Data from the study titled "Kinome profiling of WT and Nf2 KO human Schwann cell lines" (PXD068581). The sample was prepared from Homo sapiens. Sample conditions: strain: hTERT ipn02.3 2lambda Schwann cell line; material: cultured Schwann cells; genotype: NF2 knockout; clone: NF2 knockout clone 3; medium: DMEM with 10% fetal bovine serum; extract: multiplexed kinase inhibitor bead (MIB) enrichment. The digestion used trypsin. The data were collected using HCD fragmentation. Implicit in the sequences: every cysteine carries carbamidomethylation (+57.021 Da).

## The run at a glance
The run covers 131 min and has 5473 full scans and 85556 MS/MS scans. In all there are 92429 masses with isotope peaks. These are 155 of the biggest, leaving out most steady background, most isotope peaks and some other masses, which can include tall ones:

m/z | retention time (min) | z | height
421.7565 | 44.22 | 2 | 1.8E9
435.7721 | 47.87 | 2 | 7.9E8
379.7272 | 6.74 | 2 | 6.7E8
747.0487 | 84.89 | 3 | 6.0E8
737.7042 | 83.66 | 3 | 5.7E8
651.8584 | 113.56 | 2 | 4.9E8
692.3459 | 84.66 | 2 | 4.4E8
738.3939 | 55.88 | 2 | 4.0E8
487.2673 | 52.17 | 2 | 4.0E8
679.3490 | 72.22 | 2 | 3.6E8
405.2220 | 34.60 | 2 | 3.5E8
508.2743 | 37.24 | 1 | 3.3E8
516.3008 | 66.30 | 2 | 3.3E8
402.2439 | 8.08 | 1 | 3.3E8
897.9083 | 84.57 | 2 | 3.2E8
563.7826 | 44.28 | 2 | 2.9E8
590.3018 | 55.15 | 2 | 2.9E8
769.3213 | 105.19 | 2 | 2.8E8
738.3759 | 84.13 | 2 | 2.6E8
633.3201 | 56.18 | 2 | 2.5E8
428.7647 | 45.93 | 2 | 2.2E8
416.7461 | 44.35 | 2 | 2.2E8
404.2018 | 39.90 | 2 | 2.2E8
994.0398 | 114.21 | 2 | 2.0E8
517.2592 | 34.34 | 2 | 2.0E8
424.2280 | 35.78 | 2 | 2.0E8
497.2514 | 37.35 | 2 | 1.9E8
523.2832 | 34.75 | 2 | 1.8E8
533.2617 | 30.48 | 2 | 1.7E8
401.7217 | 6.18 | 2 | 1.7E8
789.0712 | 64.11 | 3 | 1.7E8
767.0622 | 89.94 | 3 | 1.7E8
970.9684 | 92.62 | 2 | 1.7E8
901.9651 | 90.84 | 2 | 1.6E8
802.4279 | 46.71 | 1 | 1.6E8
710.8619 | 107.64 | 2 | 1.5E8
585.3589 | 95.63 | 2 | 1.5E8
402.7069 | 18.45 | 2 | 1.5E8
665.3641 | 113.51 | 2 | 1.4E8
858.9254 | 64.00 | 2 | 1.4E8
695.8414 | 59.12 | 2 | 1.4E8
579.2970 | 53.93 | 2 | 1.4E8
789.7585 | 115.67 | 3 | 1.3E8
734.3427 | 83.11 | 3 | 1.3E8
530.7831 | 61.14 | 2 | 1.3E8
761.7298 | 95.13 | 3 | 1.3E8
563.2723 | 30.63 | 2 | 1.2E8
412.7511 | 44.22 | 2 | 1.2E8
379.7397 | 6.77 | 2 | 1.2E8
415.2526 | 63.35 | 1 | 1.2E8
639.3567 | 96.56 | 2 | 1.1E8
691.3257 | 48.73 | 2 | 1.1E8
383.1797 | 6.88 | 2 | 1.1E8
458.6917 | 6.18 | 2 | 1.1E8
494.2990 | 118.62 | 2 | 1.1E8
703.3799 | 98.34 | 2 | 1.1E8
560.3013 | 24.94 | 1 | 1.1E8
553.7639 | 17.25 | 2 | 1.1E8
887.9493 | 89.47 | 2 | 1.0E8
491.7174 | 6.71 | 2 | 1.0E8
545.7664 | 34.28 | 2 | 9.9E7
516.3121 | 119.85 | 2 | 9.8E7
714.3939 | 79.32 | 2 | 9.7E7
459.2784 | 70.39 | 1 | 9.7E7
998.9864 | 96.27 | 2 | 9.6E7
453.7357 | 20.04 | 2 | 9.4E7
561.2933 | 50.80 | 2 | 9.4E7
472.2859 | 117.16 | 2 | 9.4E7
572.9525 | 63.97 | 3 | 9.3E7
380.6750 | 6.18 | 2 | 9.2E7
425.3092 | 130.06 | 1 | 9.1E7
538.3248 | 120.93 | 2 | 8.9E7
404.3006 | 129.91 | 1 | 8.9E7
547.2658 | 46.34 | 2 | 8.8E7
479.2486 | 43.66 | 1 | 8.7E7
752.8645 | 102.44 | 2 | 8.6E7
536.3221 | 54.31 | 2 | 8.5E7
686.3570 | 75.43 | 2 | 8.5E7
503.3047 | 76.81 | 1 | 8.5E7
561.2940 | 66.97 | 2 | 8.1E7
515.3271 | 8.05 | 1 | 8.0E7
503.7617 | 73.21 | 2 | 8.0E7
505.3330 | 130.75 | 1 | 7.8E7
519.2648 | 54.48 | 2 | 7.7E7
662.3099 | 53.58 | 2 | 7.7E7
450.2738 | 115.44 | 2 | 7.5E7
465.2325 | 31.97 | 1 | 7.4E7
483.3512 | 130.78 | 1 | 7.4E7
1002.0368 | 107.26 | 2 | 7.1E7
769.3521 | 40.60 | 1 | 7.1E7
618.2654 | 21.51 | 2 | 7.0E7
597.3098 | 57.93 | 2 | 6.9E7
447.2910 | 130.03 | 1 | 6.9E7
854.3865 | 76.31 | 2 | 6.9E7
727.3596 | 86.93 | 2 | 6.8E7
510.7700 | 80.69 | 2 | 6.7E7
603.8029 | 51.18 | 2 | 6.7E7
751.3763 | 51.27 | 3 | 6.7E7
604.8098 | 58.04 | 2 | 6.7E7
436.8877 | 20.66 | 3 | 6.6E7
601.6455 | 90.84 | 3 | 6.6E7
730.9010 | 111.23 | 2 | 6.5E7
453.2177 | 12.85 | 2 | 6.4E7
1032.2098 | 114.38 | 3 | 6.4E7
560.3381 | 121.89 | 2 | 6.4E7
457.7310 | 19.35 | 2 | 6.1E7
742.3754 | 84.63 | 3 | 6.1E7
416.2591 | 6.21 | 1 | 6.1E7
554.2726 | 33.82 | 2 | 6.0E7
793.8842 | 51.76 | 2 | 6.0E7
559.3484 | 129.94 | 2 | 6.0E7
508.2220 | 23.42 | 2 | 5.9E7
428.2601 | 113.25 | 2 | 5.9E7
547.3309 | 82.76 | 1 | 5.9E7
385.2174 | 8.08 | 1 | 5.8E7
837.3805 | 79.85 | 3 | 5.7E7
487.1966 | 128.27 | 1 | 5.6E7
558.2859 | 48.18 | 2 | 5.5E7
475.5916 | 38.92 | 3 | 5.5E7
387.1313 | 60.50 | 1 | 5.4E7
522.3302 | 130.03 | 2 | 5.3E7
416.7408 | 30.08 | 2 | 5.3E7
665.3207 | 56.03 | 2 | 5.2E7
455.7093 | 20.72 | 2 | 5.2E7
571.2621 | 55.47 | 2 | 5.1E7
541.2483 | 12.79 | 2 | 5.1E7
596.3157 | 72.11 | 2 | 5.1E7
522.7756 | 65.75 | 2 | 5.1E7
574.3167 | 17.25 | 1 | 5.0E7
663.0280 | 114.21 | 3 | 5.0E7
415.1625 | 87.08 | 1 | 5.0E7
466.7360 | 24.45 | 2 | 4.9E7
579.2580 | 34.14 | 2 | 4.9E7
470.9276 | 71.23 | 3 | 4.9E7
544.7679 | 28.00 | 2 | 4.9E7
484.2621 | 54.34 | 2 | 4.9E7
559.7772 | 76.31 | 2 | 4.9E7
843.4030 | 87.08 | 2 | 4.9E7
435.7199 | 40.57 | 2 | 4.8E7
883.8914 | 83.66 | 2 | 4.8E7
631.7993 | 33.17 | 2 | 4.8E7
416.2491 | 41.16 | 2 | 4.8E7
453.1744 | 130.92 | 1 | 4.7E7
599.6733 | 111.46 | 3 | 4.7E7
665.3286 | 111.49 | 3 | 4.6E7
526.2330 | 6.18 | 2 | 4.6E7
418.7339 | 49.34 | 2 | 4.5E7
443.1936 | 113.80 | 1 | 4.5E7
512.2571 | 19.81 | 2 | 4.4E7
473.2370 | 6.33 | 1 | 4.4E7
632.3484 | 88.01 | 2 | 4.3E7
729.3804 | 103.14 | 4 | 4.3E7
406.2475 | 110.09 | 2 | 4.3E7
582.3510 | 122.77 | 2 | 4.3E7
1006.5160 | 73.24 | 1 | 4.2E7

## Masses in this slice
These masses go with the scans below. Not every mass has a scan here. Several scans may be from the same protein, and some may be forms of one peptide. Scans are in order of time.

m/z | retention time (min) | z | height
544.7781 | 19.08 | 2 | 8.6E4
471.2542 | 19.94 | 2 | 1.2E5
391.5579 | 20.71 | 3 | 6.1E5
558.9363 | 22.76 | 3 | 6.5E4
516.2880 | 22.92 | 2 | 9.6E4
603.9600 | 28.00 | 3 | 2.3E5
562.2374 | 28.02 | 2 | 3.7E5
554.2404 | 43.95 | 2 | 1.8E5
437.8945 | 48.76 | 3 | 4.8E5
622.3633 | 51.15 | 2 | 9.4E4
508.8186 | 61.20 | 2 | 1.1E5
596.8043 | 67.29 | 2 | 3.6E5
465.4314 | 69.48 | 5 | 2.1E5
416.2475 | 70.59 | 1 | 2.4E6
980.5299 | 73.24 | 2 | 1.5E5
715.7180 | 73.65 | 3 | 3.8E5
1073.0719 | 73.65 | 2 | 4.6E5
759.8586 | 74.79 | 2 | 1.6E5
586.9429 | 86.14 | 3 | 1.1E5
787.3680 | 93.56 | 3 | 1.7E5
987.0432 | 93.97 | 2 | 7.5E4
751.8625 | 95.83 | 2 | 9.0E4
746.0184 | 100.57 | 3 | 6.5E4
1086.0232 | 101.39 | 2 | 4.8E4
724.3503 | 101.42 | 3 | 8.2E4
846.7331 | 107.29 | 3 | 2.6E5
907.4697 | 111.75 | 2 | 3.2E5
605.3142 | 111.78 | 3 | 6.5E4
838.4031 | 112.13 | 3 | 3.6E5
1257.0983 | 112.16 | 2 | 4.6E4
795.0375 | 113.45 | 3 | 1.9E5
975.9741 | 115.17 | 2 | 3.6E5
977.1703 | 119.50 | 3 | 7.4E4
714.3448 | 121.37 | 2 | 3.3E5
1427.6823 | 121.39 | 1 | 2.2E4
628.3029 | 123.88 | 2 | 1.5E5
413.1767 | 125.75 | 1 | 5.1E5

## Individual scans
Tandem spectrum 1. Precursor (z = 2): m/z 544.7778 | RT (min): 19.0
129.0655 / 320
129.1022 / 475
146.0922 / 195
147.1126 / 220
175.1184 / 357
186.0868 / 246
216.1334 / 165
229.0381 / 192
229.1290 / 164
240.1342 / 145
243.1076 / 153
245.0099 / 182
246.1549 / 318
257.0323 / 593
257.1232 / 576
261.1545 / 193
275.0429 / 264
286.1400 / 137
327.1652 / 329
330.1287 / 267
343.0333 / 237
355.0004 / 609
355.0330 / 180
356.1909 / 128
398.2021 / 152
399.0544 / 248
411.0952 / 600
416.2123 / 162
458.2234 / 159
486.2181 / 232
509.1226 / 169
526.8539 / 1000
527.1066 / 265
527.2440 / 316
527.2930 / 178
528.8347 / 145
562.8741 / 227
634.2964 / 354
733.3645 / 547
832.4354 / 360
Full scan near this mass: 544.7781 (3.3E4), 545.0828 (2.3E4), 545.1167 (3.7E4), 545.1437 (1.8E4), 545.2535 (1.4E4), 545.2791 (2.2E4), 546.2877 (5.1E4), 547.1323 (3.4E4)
Sequences that fit:
1) AGQVVNQMNK, 0.99
Ion assignments: 147.11 -> y1 | 261.15 -> y2 | 634.30 -> y5 | 733.36 -> y6 | 832.44 -> y7 | 129.07 -> b2 | 257.12 -> b3 | 356.19 -> b4 | 129.10 -> y1-H2O | 229.13 -> a3

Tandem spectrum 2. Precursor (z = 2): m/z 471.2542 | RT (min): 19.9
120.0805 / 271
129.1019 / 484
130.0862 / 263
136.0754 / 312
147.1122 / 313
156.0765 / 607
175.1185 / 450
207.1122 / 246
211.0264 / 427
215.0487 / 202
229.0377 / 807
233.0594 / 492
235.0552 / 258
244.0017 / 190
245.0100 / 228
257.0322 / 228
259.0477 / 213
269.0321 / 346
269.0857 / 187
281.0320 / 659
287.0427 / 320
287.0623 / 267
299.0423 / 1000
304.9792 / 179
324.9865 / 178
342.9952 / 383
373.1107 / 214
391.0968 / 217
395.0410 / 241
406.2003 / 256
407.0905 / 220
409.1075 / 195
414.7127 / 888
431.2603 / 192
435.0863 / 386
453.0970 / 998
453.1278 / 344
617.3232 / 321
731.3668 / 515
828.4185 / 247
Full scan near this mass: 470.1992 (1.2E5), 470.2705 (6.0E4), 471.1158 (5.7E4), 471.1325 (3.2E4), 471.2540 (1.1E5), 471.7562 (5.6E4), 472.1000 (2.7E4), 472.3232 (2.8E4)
Sequences that fit:
1) IPNGEANVK, 0.99
Ion assignments: 147.11 -> y1 | 431.26 -> y4 | 617.32 -> y6 | 731.37 -> y7 | 828.42 -> y8 | 414.71 -> y8 2+ | 129.10 -> y1-H2O | 130.09 -> y1-NH3 | 406.20 -> y8-NH3 2+

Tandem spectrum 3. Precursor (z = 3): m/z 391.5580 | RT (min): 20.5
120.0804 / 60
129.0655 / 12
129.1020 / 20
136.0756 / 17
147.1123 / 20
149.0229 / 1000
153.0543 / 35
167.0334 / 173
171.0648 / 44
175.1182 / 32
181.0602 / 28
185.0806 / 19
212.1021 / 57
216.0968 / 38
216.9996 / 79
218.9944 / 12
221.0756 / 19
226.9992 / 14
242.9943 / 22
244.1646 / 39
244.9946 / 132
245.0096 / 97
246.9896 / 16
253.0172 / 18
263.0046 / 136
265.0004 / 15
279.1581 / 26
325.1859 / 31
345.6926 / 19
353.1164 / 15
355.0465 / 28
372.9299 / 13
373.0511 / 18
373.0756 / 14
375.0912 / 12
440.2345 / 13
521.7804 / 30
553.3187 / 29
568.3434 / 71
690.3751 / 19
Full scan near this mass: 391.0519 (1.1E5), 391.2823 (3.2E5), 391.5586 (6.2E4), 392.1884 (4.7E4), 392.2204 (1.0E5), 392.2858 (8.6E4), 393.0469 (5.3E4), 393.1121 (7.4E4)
Sequences that fit:
1) LQQLHLQHR, 0.90
Ion assignments: 175.12 -> y1 | 440.23 -> y3 | 553.32 -> y4 | 690.38 -> y5 | 345.69 -> y5 2+ | 521.78 -> y8-NH3 2+

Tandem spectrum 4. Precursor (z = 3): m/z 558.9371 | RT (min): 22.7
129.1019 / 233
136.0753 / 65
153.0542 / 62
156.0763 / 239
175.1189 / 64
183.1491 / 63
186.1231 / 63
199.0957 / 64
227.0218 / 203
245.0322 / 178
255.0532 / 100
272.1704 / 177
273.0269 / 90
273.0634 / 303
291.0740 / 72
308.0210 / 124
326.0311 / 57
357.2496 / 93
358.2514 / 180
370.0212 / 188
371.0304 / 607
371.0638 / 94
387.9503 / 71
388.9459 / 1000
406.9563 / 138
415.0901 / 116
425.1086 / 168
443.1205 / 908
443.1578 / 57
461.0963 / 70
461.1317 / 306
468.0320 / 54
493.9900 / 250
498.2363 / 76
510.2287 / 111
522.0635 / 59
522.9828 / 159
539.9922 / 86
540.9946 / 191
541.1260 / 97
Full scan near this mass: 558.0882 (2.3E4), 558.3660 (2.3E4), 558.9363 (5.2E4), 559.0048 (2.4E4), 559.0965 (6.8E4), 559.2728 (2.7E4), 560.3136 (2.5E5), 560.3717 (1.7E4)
Sequences that fit:
1) KVNVQECHAVGPEAH, 0.55
Ion assignments: 156.08 -> y1 | 510.23 -> y5 | 498.24 -> b8 2+

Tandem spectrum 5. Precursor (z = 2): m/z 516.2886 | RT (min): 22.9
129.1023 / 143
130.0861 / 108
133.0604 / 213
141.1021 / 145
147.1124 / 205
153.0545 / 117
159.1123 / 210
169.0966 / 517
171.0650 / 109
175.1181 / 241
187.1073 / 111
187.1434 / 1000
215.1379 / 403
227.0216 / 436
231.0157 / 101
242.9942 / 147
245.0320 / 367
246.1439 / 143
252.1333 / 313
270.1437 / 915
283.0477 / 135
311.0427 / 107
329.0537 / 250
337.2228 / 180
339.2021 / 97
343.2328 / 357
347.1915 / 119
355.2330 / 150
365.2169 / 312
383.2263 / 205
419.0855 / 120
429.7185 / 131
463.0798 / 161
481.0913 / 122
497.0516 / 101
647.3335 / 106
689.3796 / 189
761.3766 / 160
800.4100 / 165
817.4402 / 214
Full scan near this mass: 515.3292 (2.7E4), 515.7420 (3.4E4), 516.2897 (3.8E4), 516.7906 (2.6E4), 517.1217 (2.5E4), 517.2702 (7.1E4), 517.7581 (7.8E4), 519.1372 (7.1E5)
Sequences that fit:
1) TIQSSATPVK, 0.80
Ion assignments: 147.11 -> y1 | 343.23 -> y3 | 689.38 -> y7 | 817.44 -> y8 | 215.14 -> b2 | 129.10 -> y1-H2O | 130.09 -> y1-NH3 | 800.41 -> y8-NH3 | 187.14 -> a2 | 252.13 -> int(ATP-H2O) | 270.14 -> int(ATP)

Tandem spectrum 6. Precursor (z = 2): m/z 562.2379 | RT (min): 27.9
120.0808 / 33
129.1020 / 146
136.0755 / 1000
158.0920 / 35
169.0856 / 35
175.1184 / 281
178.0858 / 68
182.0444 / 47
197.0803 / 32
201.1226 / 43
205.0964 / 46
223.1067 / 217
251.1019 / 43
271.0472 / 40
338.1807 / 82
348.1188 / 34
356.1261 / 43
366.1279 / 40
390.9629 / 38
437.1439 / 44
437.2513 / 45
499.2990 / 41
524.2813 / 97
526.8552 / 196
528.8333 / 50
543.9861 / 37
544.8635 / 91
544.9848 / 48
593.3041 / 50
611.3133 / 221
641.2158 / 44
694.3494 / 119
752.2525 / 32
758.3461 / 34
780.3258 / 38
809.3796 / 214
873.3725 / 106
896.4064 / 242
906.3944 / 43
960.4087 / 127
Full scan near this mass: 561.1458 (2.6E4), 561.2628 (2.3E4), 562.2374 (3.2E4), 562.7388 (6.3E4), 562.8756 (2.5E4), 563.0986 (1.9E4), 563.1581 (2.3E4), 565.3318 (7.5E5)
Sequences that fit:
1) YSDM(ox)SSVYR, 0.99
Ion assignments: 175.12 -> y1 | 338.18 -> y2 | 437.25 -> y3 | 524.28 -> y4 | 611.31 -> y5 | 758.35 -> y6 | 873.37 -> y7 | 960.41 -> y8 | 251.10 -> b2 | 366.13 -> b3 | 158.09 -> y1-NH3 | 593.30 -> y5-H2O | 694.35 -> y6-CH4SO | 809.38 -> y7-CH4SO | 896.41 -> y8-CH4SO | 348.12 -> b3-H2O | 223.11 -> a2 | 136.08 -> immonium Y

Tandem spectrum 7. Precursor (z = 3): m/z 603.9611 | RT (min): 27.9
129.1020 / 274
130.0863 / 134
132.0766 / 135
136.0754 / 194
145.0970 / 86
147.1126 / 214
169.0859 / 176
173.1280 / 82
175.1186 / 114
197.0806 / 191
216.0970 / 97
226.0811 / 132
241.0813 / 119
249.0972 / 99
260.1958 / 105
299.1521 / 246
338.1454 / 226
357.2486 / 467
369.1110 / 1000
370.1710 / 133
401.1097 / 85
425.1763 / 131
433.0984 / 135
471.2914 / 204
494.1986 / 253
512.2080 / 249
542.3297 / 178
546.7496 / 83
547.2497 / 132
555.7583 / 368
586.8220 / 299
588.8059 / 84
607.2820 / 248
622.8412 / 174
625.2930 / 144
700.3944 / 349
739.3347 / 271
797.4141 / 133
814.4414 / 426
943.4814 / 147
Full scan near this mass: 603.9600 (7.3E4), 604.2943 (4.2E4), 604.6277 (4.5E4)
Sequences that fit:
1) AEHSSINQENGTANPIK, 0.99
Ion assignments: 147.11 -> y1 | 260.20 -> y2 | 357.25 -> y3 | 471.29 -> y4 | 542.33 -> y5 | 700.39 -> y7 | 814.44 -> y8 | 943.48 -> y9 | 338.15 -> b3 | 425.18 -> b4 | 512.21 -> b5 | 625.29 -> b6 | 739.33 -> b7 | 370.17 -> b7 2+ | 129.10 -> y1-H2O | 130.09 -> y1-NH3 | 797.41 -> y8-NH3 | 494.20 -> b5-H2O | 607.28 -> b6-H2O

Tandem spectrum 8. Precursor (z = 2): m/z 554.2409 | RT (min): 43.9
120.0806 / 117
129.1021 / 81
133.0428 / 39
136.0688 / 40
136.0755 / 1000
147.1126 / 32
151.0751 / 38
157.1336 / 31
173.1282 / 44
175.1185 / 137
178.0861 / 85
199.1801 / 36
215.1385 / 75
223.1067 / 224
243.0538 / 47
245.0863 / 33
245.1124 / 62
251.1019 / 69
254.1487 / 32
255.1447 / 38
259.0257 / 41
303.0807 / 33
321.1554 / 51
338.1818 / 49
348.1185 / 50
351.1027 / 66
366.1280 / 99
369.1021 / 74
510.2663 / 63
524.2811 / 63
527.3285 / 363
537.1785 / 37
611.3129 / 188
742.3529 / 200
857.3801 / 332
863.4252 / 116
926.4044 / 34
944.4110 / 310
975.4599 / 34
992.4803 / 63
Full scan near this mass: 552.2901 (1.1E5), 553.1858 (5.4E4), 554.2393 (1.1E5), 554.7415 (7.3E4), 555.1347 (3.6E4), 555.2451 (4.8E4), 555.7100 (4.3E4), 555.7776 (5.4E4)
Relative to scan 6, this peptide measures about 15.99 Da lighter. Shared peaks include scan 6's b2, b3, y1, y2, y4 and y5. Shifted by that mass: scan 6's y6 to 742.35, y7 to 857.38, y8 to 944.41.
Sequences that fit:
1) YSDMSSVYR, 0.99
Ion assignments: 175.12 -> y1 | 338.18 -> y2 | 524.28 -> y4 | 611.31 -> y5 | 742.35 -> y6 | 857.38 -> y7 | 944.41 -> y8 | 251.10 -> b2 | 366.13 -> b3 | 321.16 -> y2-NH3 | 926.40 -> y8-H2O | 348.12 -> b3-H2O | 223.11 -> a2 | 136.08 -> immonium Y

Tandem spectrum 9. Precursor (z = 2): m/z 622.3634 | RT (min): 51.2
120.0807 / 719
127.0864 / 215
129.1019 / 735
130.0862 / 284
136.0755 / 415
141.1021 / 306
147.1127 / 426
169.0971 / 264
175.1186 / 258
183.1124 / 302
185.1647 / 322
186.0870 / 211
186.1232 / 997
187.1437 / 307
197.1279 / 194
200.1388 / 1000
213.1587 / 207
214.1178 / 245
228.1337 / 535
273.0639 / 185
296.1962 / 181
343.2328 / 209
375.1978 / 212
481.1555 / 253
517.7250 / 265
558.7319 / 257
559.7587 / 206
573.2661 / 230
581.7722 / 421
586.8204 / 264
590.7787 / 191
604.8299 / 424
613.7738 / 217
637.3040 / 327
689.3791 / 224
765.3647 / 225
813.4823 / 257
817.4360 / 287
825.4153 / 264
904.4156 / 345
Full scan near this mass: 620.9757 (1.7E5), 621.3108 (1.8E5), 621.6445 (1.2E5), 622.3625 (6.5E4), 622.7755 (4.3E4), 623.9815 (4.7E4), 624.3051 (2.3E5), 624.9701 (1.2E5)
Sequences that fit:
1) VLTIQSSATPVK, 0.85
Ion assignments: 147.11 -> y1 | 343.23 -> y3 | 689.38 -> y7 | 817.44 -> y8 | 213.16 -> b2 | 129.10 -> y1-H2O | 130.09 -> y1-NH3 | 296.20 -> b3-H2O | 185.16 -> a2

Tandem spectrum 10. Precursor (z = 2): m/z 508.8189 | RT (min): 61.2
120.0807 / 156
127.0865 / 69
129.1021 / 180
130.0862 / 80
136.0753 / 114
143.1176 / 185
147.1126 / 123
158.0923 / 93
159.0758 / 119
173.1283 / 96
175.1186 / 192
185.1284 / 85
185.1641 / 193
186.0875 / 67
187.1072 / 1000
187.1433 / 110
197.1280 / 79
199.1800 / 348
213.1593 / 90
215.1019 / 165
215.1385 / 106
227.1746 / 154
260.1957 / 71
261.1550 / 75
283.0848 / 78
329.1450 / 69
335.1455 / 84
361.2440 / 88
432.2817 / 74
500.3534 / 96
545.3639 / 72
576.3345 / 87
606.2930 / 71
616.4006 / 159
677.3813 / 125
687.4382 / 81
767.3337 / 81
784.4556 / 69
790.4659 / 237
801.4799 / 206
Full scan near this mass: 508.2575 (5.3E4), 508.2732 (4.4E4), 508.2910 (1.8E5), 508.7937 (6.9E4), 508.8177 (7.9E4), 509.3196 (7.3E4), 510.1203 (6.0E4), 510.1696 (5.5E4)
Sequences that fit:
1) LLLTTGGTLK, 0.99
Ion assignments: 147.11 -> y1 | 260.20 -> y2 | 361.24 -> y3 | 576.33 -> y6 | 677.38 -> y7 | 790.47 -> y8 | 227.17 -> b2 | 129.10 -> y1-H2O | 130.09 -> y1-NH3 | 199.18 -> a2

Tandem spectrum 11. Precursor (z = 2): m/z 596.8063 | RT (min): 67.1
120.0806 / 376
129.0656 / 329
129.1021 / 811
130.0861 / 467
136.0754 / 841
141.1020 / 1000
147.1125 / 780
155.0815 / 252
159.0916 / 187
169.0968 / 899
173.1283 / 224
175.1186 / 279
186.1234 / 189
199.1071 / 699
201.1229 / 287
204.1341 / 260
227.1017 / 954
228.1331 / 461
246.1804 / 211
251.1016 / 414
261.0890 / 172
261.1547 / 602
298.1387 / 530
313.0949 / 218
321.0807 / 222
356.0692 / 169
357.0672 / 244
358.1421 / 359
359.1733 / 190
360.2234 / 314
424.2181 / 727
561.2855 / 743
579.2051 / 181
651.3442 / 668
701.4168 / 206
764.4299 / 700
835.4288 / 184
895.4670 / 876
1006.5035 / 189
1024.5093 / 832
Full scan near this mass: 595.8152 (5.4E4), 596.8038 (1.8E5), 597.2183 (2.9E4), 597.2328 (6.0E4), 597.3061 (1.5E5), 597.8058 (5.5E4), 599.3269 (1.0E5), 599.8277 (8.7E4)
Sequences that fit:
1) APEMINLYGGK, 0.99
Ion assignments: 147.11 -> y1 | 204.13 -> y2 | 261.15 -> y3 | 424.22 -> y4 | 651.34 -> y6 | 764.43 -> y7 | 895.47 -> y8 | 1024.51 -> y9 | 561.29 -> y10 2+ | 169.10 -> b2 | 298.14 -> b3 | 129.10 -> y1-H2O | 130.09 -> y1-NH3 | 186.12 -> y2-H2O | 1006.50 -> y9-H2O | 141.10 -> a2 | 199.11 -> int(PE-CO) | 227.10 -> int(PE) | 228.13 -> int(IN) | 261.09 -> int(EM) | 358.14 -> int(PEM) | 359.17 -> int(MIN) | 136.08 -> immonium Y

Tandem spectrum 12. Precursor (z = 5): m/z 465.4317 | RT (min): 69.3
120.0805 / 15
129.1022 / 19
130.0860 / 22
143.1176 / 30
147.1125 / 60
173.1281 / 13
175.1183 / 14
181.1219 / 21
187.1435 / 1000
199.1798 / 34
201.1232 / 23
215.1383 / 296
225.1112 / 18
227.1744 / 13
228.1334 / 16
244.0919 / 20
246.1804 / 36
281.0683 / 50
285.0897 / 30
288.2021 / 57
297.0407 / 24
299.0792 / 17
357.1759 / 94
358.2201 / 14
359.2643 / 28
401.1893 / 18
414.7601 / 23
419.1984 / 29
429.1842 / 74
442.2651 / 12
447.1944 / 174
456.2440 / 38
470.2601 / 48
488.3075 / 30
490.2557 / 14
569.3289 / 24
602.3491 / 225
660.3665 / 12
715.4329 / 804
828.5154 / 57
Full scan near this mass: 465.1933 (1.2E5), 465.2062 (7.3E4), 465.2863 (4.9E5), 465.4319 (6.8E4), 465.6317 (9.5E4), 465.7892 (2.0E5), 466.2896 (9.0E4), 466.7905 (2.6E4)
Sequences that fit:
1) PFHSPDLSWHPPHQGLSDIR, 0.45
2) NEILQDFKPEESQTTSKEAK at M+1, 0.10
Ion assignments (best match): 175.12 -> y1 | 288.20 -> y2 | 490.26 -> y4 | 660.37 -> y6 | 120.08 -> immonium F

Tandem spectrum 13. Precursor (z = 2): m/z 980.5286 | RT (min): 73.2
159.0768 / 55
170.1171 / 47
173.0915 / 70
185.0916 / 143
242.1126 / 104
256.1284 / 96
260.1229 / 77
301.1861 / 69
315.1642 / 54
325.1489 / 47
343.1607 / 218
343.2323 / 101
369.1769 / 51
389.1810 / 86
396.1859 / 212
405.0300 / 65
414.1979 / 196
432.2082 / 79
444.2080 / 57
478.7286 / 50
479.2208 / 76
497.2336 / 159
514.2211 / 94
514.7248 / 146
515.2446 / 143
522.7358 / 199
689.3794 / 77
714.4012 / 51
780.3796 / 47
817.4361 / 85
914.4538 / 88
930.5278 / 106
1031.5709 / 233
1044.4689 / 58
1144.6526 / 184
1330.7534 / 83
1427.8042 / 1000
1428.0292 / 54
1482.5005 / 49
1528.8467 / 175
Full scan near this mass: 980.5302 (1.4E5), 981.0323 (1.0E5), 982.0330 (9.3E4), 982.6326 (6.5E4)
Compared with scan 9, the neutral mass is about 716.33 Da heavier. Recurring here: scan 9's y3, y7 and y8.
Sequences that fit:
1) SATTATPSVLTIQSSATPVK, 0.99
Ion assignments: 343.23 -> y3 | 689.38 -> y7 | 817.44 -> y8 | 930.53 -> y9 | 1031.57 -> y10 | 1144.65 -> y11 | 1330.75 -> y13 | 1427.80 -> y14 | 714.40 -> y14 2+ | 1528.85 -> y15 | 159.08 -> b2 | 260.12 -> b3 | 432.21 -> b5 | 242.11 -> b3-H2O | 343.16 -> b4-H2O | 414.20 -> b5-H2O | 515.24 -> b6-H2O | 173.09 -> int(AT) | 185.09 -> int(PS)

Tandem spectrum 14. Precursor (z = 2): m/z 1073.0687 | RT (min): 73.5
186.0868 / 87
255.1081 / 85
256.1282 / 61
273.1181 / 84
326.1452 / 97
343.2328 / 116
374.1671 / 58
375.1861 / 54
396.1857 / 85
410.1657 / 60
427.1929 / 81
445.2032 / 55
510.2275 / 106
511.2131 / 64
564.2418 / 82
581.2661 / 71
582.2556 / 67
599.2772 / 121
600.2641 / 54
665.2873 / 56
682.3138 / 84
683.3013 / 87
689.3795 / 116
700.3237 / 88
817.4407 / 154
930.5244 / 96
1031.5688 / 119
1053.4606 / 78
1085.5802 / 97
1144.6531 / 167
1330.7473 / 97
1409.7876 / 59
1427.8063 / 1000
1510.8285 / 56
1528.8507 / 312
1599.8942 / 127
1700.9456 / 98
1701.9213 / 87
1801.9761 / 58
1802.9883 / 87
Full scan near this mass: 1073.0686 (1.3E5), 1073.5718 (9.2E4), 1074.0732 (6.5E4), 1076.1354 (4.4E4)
Compared with scan 13, the neutral mass is about 185.08 Da heavier. Recurring here: that scan's y7, y8, y9, y10, y11, y13, y14 and y15. Moved by the same mass: scan 13's b3 to 445.20 (b5 here).
Sequences that fit:
1) ANSATTATPSVLTIQSSATPVK, 0.99
Ion assignments: 343.23 -> y3 | 689.38 -> y7 | 817.44 -> y8 | 930.52 -> y9 | 1031.57 -> y10 | 1144.65 -> y11 | 1330.75 -> y13 | 1427.81 -> y14 | 1528.85 -> y15 | 1599.89 -> y16 | 1700.95 -> y17 | 1801.98 -> y18 | 186.09 -> b2 | 273.12 -> b3 | 445.20 -> b5 | 1409.79 -> y14-H2O | 1510.83 -> y15-H2O | 255.11 -> b3-H2O | 326.15 -> b4-H2O | 427.19 -> b5-H2O | 599.28 -> b7-H2O | 600.26 -> b7-NH3 | 700.32 -> b8-H2O | 374.17 -> int(NSAT) | 375.19 -> int(TTAT) | 1802.99 -> y18 M+1

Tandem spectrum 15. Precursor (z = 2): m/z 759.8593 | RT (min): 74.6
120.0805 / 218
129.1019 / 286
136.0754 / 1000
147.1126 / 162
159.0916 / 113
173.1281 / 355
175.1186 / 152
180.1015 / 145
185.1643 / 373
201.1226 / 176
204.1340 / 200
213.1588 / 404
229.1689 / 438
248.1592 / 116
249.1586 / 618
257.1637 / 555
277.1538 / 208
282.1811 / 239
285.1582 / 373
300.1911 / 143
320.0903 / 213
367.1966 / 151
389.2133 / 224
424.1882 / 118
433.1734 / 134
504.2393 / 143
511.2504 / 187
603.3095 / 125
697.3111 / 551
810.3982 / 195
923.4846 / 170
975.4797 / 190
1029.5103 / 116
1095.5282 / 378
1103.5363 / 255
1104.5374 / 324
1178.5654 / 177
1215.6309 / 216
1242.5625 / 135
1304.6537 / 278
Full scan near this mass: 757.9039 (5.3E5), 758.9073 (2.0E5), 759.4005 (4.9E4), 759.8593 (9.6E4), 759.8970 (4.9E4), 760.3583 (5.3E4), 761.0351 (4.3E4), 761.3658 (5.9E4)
Sequences that fit:
1) YLM(ox)GDLLGEGSYGK, 0.99
Ion assignments: 147.11 -> y1 | 204.13 -> y2 | 367.20 -> y3 | 511.25 -> y5 | 697.31 -> y7 | 810.40 -> y8 | 923.48 -> y9 | 1095.53 -> y11 | 1242.56 -> y12 | 277.15 -> b2 | 424.19 -> b3 | 129.10 -> y1-H2O | 1178.57 -> y12-CH4SO | 249.16 -> a2 | 320.09 -> int(M(ox)GD) | 433.17 -> int(LM(ox)GD) | 136.08 -> immonium Y

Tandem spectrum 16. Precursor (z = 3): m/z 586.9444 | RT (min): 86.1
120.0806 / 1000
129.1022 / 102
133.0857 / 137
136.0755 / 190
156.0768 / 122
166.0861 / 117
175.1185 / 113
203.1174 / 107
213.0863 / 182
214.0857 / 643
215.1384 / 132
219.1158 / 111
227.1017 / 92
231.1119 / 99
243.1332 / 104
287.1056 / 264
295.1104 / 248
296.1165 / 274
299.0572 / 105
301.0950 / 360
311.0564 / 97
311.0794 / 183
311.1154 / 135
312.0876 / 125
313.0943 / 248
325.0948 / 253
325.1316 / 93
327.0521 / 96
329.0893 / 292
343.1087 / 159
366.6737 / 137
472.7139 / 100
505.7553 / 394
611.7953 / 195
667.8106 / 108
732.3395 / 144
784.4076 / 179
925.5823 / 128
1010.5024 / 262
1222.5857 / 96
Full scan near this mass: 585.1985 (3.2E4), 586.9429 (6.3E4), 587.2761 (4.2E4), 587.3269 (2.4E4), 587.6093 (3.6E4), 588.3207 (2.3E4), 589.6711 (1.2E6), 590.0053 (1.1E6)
Sequences that fit:
1) FM(ox)LEPDPEHRPDIF, 0.65
Ion assignments: 166.09 -> y1 | 784.41 -> y6 | 1010.50 -> y8 | 505.76 -> y8 2+ | 1222.59 -> y10 | 611.80 -> y10 2+ | 295.11 -> b2 | 231.11 -> b2-CH4SO | 732.34 -> int(PDPEHR) | 120.08 -> immonium F

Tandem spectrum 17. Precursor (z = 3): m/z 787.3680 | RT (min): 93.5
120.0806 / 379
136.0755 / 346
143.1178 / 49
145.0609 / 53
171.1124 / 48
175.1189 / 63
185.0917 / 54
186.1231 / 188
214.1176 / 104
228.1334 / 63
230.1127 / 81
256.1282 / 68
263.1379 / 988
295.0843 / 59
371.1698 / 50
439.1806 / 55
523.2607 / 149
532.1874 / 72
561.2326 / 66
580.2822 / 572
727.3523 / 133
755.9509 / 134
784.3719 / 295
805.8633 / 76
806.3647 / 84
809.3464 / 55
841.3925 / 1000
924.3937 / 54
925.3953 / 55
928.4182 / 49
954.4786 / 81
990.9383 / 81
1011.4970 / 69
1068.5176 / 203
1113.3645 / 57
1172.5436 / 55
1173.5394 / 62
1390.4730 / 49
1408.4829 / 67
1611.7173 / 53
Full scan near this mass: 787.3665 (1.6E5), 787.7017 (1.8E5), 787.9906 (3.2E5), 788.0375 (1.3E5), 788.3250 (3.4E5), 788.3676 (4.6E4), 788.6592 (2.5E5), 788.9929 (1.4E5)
Sequences that fit:
1) NVDSLSAPHNHPPEDPFGSVPF, 0.60
Ion assignments: 263.14 -> y2 | 214.12 -> b2 | 784.37 -> b8 | 1172.54 -> b11 | 805.86 -> b15 2+ | 990.94 -> b19-H2O 2+ | 186.12 -> a2 | 256.13 -> int(SAP) | 439.18 -> int(PPED) | 120.08 -> immonium F | 806.36 -> b15 2+ M+1 | 1173.54 -> b11 M+1

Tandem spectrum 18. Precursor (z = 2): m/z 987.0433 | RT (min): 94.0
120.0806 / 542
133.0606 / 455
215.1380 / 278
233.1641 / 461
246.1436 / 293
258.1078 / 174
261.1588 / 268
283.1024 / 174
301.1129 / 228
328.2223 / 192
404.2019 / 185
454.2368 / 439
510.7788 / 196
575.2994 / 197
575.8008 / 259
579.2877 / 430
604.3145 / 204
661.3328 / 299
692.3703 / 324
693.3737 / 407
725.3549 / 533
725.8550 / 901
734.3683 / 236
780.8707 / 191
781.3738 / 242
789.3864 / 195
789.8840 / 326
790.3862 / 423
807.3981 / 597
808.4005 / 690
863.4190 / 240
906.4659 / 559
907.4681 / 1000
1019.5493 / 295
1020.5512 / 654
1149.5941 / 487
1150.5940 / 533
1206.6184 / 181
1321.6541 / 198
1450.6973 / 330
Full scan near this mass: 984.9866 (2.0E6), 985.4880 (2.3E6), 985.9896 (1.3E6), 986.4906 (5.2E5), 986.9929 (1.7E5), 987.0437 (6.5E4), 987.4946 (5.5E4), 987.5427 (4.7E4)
Sequences that fit: no peptide assigned

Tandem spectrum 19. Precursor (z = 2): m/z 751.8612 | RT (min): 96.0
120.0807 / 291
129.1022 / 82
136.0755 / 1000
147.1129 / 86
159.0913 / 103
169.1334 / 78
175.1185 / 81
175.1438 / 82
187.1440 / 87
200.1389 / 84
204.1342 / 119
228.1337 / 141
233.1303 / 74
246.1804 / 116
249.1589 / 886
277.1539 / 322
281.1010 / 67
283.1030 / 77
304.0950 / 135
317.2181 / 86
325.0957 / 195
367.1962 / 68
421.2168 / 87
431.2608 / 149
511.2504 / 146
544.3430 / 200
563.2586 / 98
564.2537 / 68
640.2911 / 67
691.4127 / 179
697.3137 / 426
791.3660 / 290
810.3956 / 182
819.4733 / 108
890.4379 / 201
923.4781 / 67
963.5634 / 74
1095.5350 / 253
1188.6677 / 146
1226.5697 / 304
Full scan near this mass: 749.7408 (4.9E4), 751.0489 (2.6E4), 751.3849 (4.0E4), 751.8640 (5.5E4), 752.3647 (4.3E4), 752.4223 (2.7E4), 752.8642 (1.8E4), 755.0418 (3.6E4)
Compared with scan 15, the neutral mass is about 16.00 Da lighter. Shared peaks include scan 15's y1, y2, y3, y5, y7, y8, y9 and y11. Moved by the same mass: scan 15's y12 to 1226.57.
Sequences that fit:
1) YLMGDLLGEGSYGK, 0.99
Ion assignments: 147.11 -> y1 | 204.13 -> y2 | 367.20 -> y3 | 511.25 -> y5 | 640.29 -> y6 | 697.31 -> y7 | 810.40 -> y8 | 923.48 -> y9 | 1095.54 -> y11 | 1226.57 -> y12 | 277.15 -> b2 | 129.10 -> y1-H2O | 249.16 -> a2 | 304.10 -> int(MGD) | 136.08 -> immonium Y

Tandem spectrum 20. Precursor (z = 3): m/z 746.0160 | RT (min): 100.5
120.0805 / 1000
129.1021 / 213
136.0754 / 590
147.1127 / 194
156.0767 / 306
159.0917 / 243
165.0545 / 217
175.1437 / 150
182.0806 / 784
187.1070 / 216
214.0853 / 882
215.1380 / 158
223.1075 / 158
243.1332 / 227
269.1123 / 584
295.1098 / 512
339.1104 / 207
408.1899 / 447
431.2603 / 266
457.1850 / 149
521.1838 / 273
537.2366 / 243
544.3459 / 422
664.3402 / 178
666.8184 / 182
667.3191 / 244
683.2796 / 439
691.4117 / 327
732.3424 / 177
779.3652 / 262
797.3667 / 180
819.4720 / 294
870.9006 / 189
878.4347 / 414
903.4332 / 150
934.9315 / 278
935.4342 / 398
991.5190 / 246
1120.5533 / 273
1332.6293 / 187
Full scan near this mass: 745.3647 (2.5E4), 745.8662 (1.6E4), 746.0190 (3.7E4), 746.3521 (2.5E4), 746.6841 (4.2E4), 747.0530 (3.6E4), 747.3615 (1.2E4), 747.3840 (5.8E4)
Sequences that fit:
1) FM(ox)LEPDPEHRPDIFQVSY, 0.90
Ion assignments: 182.08 -> y1 | 269.11 -> y2 | 295.11 -> b2 | 408.19 -> b3 | 537.24 -> b4 | 797.37 -> b13 2+ | 870.90 -> b14 2+ | 934.93 -> b15 2+ | 732.34 -> int(PDPEHR) | 120.08 -> immonium F | 136.08 -> immonium Y | 935.43 -> b15 2+ M+1

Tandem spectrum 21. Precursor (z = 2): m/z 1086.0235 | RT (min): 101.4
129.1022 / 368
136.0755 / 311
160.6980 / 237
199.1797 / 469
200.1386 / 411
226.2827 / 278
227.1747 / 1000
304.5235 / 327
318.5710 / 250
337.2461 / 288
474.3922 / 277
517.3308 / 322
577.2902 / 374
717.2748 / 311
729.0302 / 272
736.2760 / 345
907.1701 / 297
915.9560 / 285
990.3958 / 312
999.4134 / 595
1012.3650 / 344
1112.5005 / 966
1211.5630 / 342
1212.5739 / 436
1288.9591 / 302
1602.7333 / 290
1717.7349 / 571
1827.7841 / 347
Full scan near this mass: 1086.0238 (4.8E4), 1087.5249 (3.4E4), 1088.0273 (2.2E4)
Sequences that fit:
1) ILLNDGGNYVLCDFGSATNK, 0.90
Ion assignments: 577.29 -> y6 | 999.41 -> y9 | 1112.50 -> y10 | 1211.56 -> y11 | 1717.73 -> y16 | 227.17 -> b2 | 129.10 -> y1-H2O | 199.18 -> a2 | 136.08 -> immonium Y | 1212.57 -> y11 M+1

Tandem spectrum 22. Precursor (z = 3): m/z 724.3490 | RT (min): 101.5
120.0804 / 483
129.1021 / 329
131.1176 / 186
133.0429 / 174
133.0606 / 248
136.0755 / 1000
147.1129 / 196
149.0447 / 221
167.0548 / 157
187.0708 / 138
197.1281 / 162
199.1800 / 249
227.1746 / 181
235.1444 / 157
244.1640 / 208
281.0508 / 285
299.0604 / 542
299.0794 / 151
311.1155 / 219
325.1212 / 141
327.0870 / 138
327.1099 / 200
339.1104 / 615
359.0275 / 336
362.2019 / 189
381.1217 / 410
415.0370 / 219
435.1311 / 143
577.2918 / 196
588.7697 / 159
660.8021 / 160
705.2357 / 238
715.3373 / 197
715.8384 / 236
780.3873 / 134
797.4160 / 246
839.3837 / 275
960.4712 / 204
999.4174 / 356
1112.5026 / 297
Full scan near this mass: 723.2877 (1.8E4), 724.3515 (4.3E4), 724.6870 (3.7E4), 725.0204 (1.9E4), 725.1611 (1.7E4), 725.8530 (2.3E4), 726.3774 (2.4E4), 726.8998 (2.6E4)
Same neutral mass as scan 21, at another charge and at about the same time. The peaks in common include that scan's b2, y6, y9 and y10.
Sequences that fit:
1) ILLNDGGNYVLCDFGSATNK, 0.90
Ion assignments: 147.11 -> y1 | 362.20 -> y3 | 577.29 -> y6 | 839.38 -> y8 | 999.42 -> y9 | 1112.50 -> y10 | 227.17 -> b2 | 797.42 -> b8 | 960.47 -> b9 | 129.10 -> y1-H2O | 780.39 -> b8-NH3 | 199.18 -> a2 | 120.08 -> immonium F | 133.04 -> immonium C(cam) | 136.08 -> immonium Y

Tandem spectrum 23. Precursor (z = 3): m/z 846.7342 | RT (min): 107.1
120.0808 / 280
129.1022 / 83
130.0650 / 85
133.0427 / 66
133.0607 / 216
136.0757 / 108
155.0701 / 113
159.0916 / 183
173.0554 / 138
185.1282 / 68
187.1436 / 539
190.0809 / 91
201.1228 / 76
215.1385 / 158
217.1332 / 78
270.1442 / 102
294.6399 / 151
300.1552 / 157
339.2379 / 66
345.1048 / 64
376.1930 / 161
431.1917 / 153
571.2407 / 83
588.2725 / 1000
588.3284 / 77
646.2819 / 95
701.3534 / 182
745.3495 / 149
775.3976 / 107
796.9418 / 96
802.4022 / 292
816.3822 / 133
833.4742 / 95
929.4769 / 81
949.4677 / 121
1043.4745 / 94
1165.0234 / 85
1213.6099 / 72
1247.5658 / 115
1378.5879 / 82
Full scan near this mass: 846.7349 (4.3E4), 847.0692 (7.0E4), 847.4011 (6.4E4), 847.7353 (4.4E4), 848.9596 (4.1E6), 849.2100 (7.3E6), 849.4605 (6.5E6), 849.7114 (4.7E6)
Sequences that fit:
1) TLPFGESQVAICDGNFTIPDNSR, 0.90
Ion assignments: 376.19 -> y3 | 588.27 -> y5 | 294.64 -> y5 2+ | 701.35 -> y6 | 802.40 -> y7 | 949.47 -> y8 | 215.14 -> b2 | 571.24 -> y5-NH3 | 187.14 -> a2 | 173.06 -> int(DG) | 185.13 -> int(AI) | 431.19 -> int(PFGE) | 646.28 -> int(PFGESQ) | 120.08 -> immonium F | 133.04 -> immonium C(cam)

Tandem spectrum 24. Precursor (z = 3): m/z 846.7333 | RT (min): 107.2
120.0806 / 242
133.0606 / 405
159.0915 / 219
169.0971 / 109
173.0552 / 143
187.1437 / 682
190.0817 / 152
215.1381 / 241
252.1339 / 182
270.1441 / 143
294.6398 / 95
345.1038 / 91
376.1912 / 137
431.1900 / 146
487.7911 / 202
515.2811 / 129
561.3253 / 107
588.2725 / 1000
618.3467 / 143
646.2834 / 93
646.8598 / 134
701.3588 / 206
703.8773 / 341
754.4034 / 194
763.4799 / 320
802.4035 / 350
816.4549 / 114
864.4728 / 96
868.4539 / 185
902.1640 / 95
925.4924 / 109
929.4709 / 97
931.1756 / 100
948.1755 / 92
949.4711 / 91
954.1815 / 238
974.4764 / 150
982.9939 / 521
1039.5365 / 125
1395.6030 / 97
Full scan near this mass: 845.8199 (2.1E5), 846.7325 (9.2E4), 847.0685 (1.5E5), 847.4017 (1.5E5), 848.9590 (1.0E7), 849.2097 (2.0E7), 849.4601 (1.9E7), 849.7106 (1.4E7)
Same precursor as scan 23 and at about the same time. The peaks in common include that scan's b2, y3, y5, y5 2+, y6, y7 and y8.
Sequences that fit:
1) TLPFGESQVAICDGNFTIPDNSR, 0.90
Ion assignments: 376.19 -> y3 | 588.27 -> y5 | 294.64 -> y5 2+ | 701.36 -> y6 | 802.40 -> y7 | 949.47 -> y8 | 1395.60 -> y12 | 215.14 -> b2 | 187.14 -> a2 | 431.19 -> int(PFGE) | 646.28 -> int(PFGESQ) | 120.08 -> immonium F

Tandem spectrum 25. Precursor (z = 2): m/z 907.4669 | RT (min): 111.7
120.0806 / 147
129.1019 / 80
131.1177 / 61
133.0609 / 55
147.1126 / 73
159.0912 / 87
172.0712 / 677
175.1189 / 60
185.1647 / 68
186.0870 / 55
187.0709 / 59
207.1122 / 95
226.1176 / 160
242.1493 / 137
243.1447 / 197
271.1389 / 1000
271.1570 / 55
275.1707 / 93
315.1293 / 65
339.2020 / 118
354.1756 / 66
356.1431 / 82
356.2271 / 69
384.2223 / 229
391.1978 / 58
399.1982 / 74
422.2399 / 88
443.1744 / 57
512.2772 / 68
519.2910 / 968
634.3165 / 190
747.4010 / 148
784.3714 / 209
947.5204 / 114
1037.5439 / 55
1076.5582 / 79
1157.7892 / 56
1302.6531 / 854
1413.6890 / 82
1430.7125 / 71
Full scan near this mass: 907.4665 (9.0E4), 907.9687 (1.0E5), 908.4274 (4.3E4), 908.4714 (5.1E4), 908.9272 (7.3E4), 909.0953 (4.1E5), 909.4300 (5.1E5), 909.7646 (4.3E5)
Sequences that fit:
1) GNVLQPEESLLDPFGAK, 0.99
Ion assignments: 147.11 -> y1 | 275.17 -> y3 | 422.24 -> y4 | 519.29 -> y5 | 634.32 -> y6 | 747.40 -> y7 | 947.52 -> y9 | 1076.56 -> y10 | 1302.65 -> y12 | 1430.71 -> y13 | 172.07 -> b2 | 271.14 -> b3 | 384.22 -> b4 | 512.28 -> b5 | 129.10 -> y1-H2O | 1413.69 -> y13-NH3 | 243.14 -> a3 | 356.23 -> a4 | 226.12 -> int(QP) | 242.15 -> int(LQ) | 339.20 -> int(LQP) | 356.14 -> int(PEE) | 443.17 -> int(PEES) | 120.08 -> immonium F

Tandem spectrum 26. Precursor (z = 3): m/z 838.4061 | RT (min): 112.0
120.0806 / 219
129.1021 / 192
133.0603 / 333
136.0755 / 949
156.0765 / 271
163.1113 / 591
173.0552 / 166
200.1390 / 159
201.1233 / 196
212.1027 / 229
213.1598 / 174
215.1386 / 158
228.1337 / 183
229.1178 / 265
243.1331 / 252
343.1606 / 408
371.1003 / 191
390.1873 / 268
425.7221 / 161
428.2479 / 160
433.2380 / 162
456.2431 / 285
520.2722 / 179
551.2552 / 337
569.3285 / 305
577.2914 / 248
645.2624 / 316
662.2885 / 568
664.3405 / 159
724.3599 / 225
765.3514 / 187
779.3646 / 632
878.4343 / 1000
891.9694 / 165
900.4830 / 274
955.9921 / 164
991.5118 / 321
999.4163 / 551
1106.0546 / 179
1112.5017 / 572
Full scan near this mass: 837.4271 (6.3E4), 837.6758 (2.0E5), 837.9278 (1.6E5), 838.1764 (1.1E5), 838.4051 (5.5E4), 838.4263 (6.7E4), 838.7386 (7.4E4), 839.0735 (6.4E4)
Relative to scan 21, the neutral mass is about 342.16 Da heavier. Recurring here: scan 21's y6, y9 and y10. Moved by the same mass: scan 21's b2 to 569.33 (b5 here).
Sequences that fit:
1) VENILLNDGGNYVLCDFGSATNK, 0.90
Ion assignments: 433.24 -> y4 | 520.27 -> y5 | 577.29 -> y6 | 724.36 -> y7 | 999.42 -> y9 | 1112.50 -> y10 | 229.12 -> b2 | 343.16 -> b3 | 456.24 -> b4 | 569.33 -> b5 | 129.10 -> y1-H2O | 201.12 -> a2 | 428.25 -> a4 | 120.08 -> immonium F | 136.08 -> immonium Y

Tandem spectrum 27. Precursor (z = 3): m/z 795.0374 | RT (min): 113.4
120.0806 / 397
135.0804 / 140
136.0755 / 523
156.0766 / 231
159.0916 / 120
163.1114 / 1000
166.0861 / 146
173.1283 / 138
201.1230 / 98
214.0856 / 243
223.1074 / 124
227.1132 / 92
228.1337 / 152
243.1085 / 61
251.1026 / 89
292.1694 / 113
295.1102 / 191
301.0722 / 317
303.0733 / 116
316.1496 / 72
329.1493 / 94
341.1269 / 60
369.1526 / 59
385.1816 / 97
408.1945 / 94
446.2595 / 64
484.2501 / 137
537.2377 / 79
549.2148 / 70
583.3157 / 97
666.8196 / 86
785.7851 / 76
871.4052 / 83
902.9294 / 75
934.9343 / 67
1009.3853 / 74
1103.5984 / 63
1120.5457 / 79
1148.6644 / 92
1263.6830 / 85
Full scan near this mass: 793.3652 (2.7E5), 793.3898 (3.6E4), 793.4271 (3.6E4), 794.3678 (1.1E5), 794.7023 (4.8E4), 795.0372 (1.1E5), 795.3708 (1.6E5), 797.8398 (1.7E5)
Relative to scan 20, this peptide measures about 147.06 Da heavier. Recurring here: scan 20's b2, b3, b4 and b15 2+. Shifted by that mass: scan 20's y1 to 329.15 (y2 here).
Sequences that fit:
1) FM(ox)LEPDPEHRPDIFQVSYF, 0.85
Ion assignments: 166.09 -> y1 | 329.15 -> y2 | 295.11 -> b2 | 408.19 -> b3 | 537.24 -> b4 | 934.93 -> b15 2+ | 120.08 -> immonium F | 136.08 -> immonium Y

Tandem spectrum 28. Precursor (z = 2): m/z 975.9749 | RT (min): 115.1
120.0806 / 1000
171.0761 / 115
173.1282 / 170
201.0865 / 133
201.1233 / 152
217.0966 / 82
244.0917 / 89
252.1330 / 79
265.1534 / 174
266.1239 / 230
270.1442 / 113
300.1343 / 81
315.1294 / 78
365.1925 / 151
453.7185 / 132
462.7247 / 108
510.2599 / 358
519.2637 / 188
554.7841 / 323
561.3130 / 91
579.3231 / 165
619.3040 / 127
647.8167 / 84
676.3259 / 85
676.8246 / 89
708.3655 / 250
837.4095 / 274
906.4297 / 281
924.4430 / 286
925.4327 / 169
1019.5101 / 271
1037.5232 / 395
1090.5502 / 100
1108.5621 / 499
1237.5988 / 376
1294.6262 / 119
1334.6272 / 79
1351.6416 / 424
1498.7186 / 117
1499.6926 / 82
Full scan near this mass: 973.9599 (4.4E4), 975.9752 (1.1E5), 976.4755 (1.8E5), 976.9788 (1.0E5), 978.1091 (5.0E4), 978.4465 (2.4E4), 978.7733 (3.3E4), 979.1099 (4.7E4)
Sequences that fit:
1) HQVTLEESLAEGGFSTVF, 0.99
Ion assignments: 265.15 -> y2 | 266.12 -> b2 | 365.19 -> b3 | 579.32 -> b5 | 708.37 -> b6 | 837.41 -> b7 | 924.44 -> b8 | 1037.52 -> b9 | 519.26 -> b9 2+ | 1108.56 -> b10 | 554.78 -> b10 2+ | 1237.60 -> b11 | 619.30 -> b11 2+ | 1294.63 -> b12 | 647.82 -> b12 2+ | 1351.64 -> b13 | 676.33 -> b13 2+ | 1498.72 -> b14 | 561.31 -> b5-H2O | 906.43 -> b8-H2O | 1019.51 -> b9-H2O | 510.26 -> b9-H2O 2+ | 1090.55 -> b10-H2O | 1334.63 -> b13-NH3 | 173.13 -> int(VT-CO) | 201.09 -> int(AE) | 201.12 -> int(VT) | 244.09 -> int(EGG) | 315.13 -> int(AEGG) | 120.08 -> immonium F | 676.82 -> b13 2+ M+1

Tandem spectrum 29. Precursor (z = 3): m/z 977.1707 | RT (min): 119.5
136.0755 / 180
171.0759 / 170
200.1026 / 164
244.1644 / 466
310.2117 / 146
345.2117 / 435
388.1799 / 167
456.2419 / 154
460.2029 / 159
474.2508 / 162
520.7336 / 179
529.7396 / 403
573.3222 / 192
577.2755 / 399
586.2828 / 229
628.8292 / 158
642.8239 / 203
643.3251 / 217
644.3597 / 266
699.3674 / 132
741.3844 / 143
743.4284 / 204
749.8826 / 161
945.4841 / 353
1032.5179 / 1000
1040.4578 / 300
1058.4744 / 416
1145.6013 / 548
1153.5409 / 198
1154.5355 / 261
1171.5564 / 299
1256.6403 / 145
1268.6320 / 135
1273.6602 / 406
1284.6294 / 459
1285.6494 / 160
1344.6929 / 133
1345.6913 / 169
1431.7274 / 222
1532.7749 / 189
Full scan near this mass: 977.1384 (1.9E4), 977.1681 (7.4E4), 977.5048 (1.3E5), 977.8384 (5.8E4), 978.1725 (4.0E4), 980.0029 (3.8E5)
Sequences that fit:
1) SGSGPTQDLNTILLTSAQLSSDVAVETPK, 0.99
Ion assignments: 244.16 -> y2 | 345.21 -> y3 | 474.25 -> y4 | 573.32 -> y5 | 644.36 -> y6 | 743.43 -> y7 | 945.48 -> y9 | 1032.52 -> y10 | 1145.60 -> y11 | 1273.66 -> y12 | 1344.69 -> y13 | 1431.73 -> y14 | 1532.77 -> y15 | 1058.47 -> b11 | 1171.56 -> b12 | 1284.63 -> b13 | 456.24 -> y4-H2O | 1256.64 -> y12-NH3 | 1040.46 -> b11-H2O | 1153.54 -> b12-H2O | 1154.54 -> b12-NH3 | 200.10 -> int(AQ) | 388.18 -> int(TSAQ) | 1345.69 -> y13 M+1

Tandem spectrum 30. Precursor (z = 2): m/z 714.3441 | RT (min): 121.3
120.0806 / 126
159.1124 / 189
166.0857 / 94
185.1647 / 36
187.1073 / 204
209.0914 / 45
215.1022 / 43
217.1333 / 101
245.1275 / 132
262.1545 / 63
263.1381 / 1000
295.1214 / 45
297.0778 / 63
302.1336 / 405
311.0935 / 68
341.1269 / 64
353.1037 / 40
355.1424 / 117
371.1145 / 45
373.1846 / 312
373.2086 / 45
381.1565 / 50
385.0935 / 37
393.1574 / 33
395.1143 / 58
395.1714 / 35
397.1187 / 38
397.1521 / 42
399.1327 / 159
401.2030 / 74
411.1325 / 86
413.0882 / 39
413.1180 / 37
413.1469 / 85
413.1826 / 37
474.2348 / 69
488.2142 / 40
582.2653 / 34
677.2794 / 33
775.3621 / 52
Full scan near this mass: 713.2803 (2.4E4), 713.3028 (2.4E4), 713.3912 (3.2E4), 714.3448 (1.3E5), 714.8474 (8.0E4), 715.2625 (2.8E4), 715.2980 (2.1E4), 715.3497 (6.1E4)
Sequences that fit:
1) SVDVFGSTPFQPF, 0.85
Ion assignments: 166.09 -> y1 | 263.14 -> y2 | 187.11 -> b2 | 302.13 -> b3 | 401.20 -> b4 | 245.13 -> y2-H2O | 373.18 -> y3-H2O | 775.36 -> b8-H2O | 159.11 -> a2 | 373.21 -> a4 | 215.10 -> int(VD) | 474.23 -> int(TPFQ) | 120.08 -> immonium F

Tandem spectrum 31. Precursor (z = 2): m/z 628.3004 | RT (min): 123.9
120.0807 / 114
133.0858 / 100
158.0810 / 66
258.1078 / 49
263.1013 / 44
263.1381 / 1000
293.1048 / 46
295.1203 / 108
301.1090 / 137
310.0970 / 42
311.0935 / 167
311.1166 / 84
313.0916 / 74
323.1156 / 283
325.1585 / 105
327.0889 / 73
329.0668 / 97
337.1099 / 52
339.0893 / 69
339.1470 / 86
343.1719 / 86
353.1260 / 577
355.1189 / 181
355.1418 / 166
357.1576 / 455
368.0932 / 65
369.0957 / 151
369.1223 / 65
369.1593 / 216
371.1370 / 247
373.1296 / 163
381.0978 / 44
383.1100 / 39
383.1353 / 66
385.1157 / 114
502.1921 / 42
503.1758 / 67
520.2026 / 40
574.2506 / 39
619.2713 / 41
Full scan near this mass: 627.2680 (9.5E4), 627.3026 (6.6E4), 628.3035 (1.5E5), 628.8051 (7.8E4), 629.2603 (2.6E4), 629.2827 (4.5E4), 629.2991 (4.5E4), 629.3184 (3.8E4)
Sequences that fit:
1) QEFDVFGAVPF, 0.70
Ion assignments: 263.14 -> y2 | 258.11 -> b2 | 520.20 -> b4 | 619.27 -> b5 | 502.19 -> b4-H2O | 503.18 -> b4-NH3 | 120.08 -> immonium F

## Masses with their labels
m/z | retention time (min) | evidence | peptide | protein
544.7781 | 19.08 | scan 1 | AGQVVNQMNK | BMP2K
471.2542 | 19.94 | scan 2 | IPNGEANVK | STK11
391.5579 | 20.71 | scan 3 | LQQLHLQHR | BMP2K
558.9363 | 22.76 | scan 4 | KVNVQECHAVGPEAH (uncertain) | BMP2K, if the peptide is right
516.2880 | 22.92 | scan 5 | TIQSSATPVK (uncertain) | BMP2K, if the peptide is right
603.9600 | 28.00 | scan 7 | AEHSSINQENGTANPIK | BMP2K
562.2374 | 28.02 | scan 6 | YSDM(ox)SSVYR | BMP2K
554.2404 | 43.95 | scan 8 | YSDMSSVYR | BMP2K
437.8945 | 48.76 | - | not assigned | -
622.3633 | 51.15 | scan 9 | VLTIQSSATPVK | BMP2K
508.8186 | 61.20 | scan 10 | LLLTTGGTLK | STK11
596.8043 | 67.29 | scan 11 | APEMINLYGGK | BMP2K
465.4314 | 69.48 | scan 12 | PFHSPDLSWHPPHQGLSDIR (only a guess) | BMP2K, if the peptide is right
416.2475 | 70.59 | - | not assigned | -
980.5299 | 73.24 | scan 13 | SATTATPSVLTIQSSATPVK | BMP2K
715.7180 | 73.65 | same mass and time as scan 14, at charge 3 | ANSATTATPSVLTIQSSATPVK | BMP2K
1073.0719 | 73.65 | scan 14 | ANSATTATPSVLTIQSSATPVK | BMP2K
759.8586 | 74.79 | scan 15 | YLM(ox)GDLLGEGSYGK | STK11
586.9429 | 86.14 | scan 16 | FM(ox)LEPDPEHRPDIF (uncertain) | BMP2K, if the peptide is right
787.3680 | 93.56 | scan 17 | NVDSLSAPHNHPPEDPFGSVPF (uncertain) | BMP2K, if the peptide is right
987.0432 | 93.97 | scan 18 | not assigned | -
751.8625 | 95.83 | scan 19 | YLMGDLLGEGSYGK | STK11
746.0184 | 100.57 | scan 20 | FM(ox)LEPDPEHRPDIFQVSY | BMP2K
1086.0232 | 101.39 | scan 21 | ILLNDGGNYVLCDFGSATNK | BMP2K
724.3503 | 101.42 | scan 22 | ILLNDGGNYVLCDFGSATNK | BMP2K
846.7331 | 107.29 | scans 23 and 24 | TLPFGESQVAICDGNFTIPDNSR | BMP2K (or a close relative)
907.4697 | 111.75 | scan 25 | GNVLQPEESLLDPFGAK | BMP2K
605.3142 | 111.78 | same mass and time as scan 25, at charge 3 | GNVLQPEESLLDPFGAK | BMP2K
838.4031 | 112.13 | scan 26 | VENILLNDGGNYVLCDFGSATNK | BMP2K
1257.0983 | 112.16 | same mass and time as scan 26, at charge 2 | VENILLNDGGNYVLCDFGSATNK | BMP2K
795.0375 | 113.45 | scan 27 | FM(ox)LEPDPEHRPDIFQVSYF | BMP2K
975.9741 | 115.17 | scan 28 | HQVTLEESLAEGGFSTVF | BMP2K
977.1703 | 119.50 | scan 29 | SGSGPTQDLNTILLTSAQLSSDVAVETPK | BMP2K
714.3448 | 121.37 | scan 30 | SVDVFGSTPFQPF | BMP2K
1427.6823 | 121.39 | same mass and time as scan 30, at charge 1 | SVDVFGSTPFQPF | BMP2K
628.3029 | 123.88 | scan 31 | QEFDVFGAVPF (uncertain) | BMP2K, if the peptide is right
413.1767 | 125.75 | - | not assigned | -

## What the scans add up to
- Scans 1, 3, 6, 7, 8, 9, 11, 13, 14, 20, 21, 22, 23, 24, 25, 26, 27, 28, 29 and 30: 17 peptides of BMP-2-inducible protein kinase (BMP2K, Q9NSY1). These scans cover residues 49-66, 135-144, 183-205, 231-241, 263-285, 296-314, 376-397, 448-456, 694-710, 813-821, 824-852, 928-940 and 1056-1072 of its 1161 residues. 1 of the peptides could also come from a close relative. Scans 4, 5, 12, 16, 17 and 31 may belong here too.
- Scans 2, 10, 15 and 19: 3 peptides of Serine/threonine-protein kinase STK11 (STK11, Q15831). These scans cover residues 49-62, 88-96 and 182-191 of its 433 residues.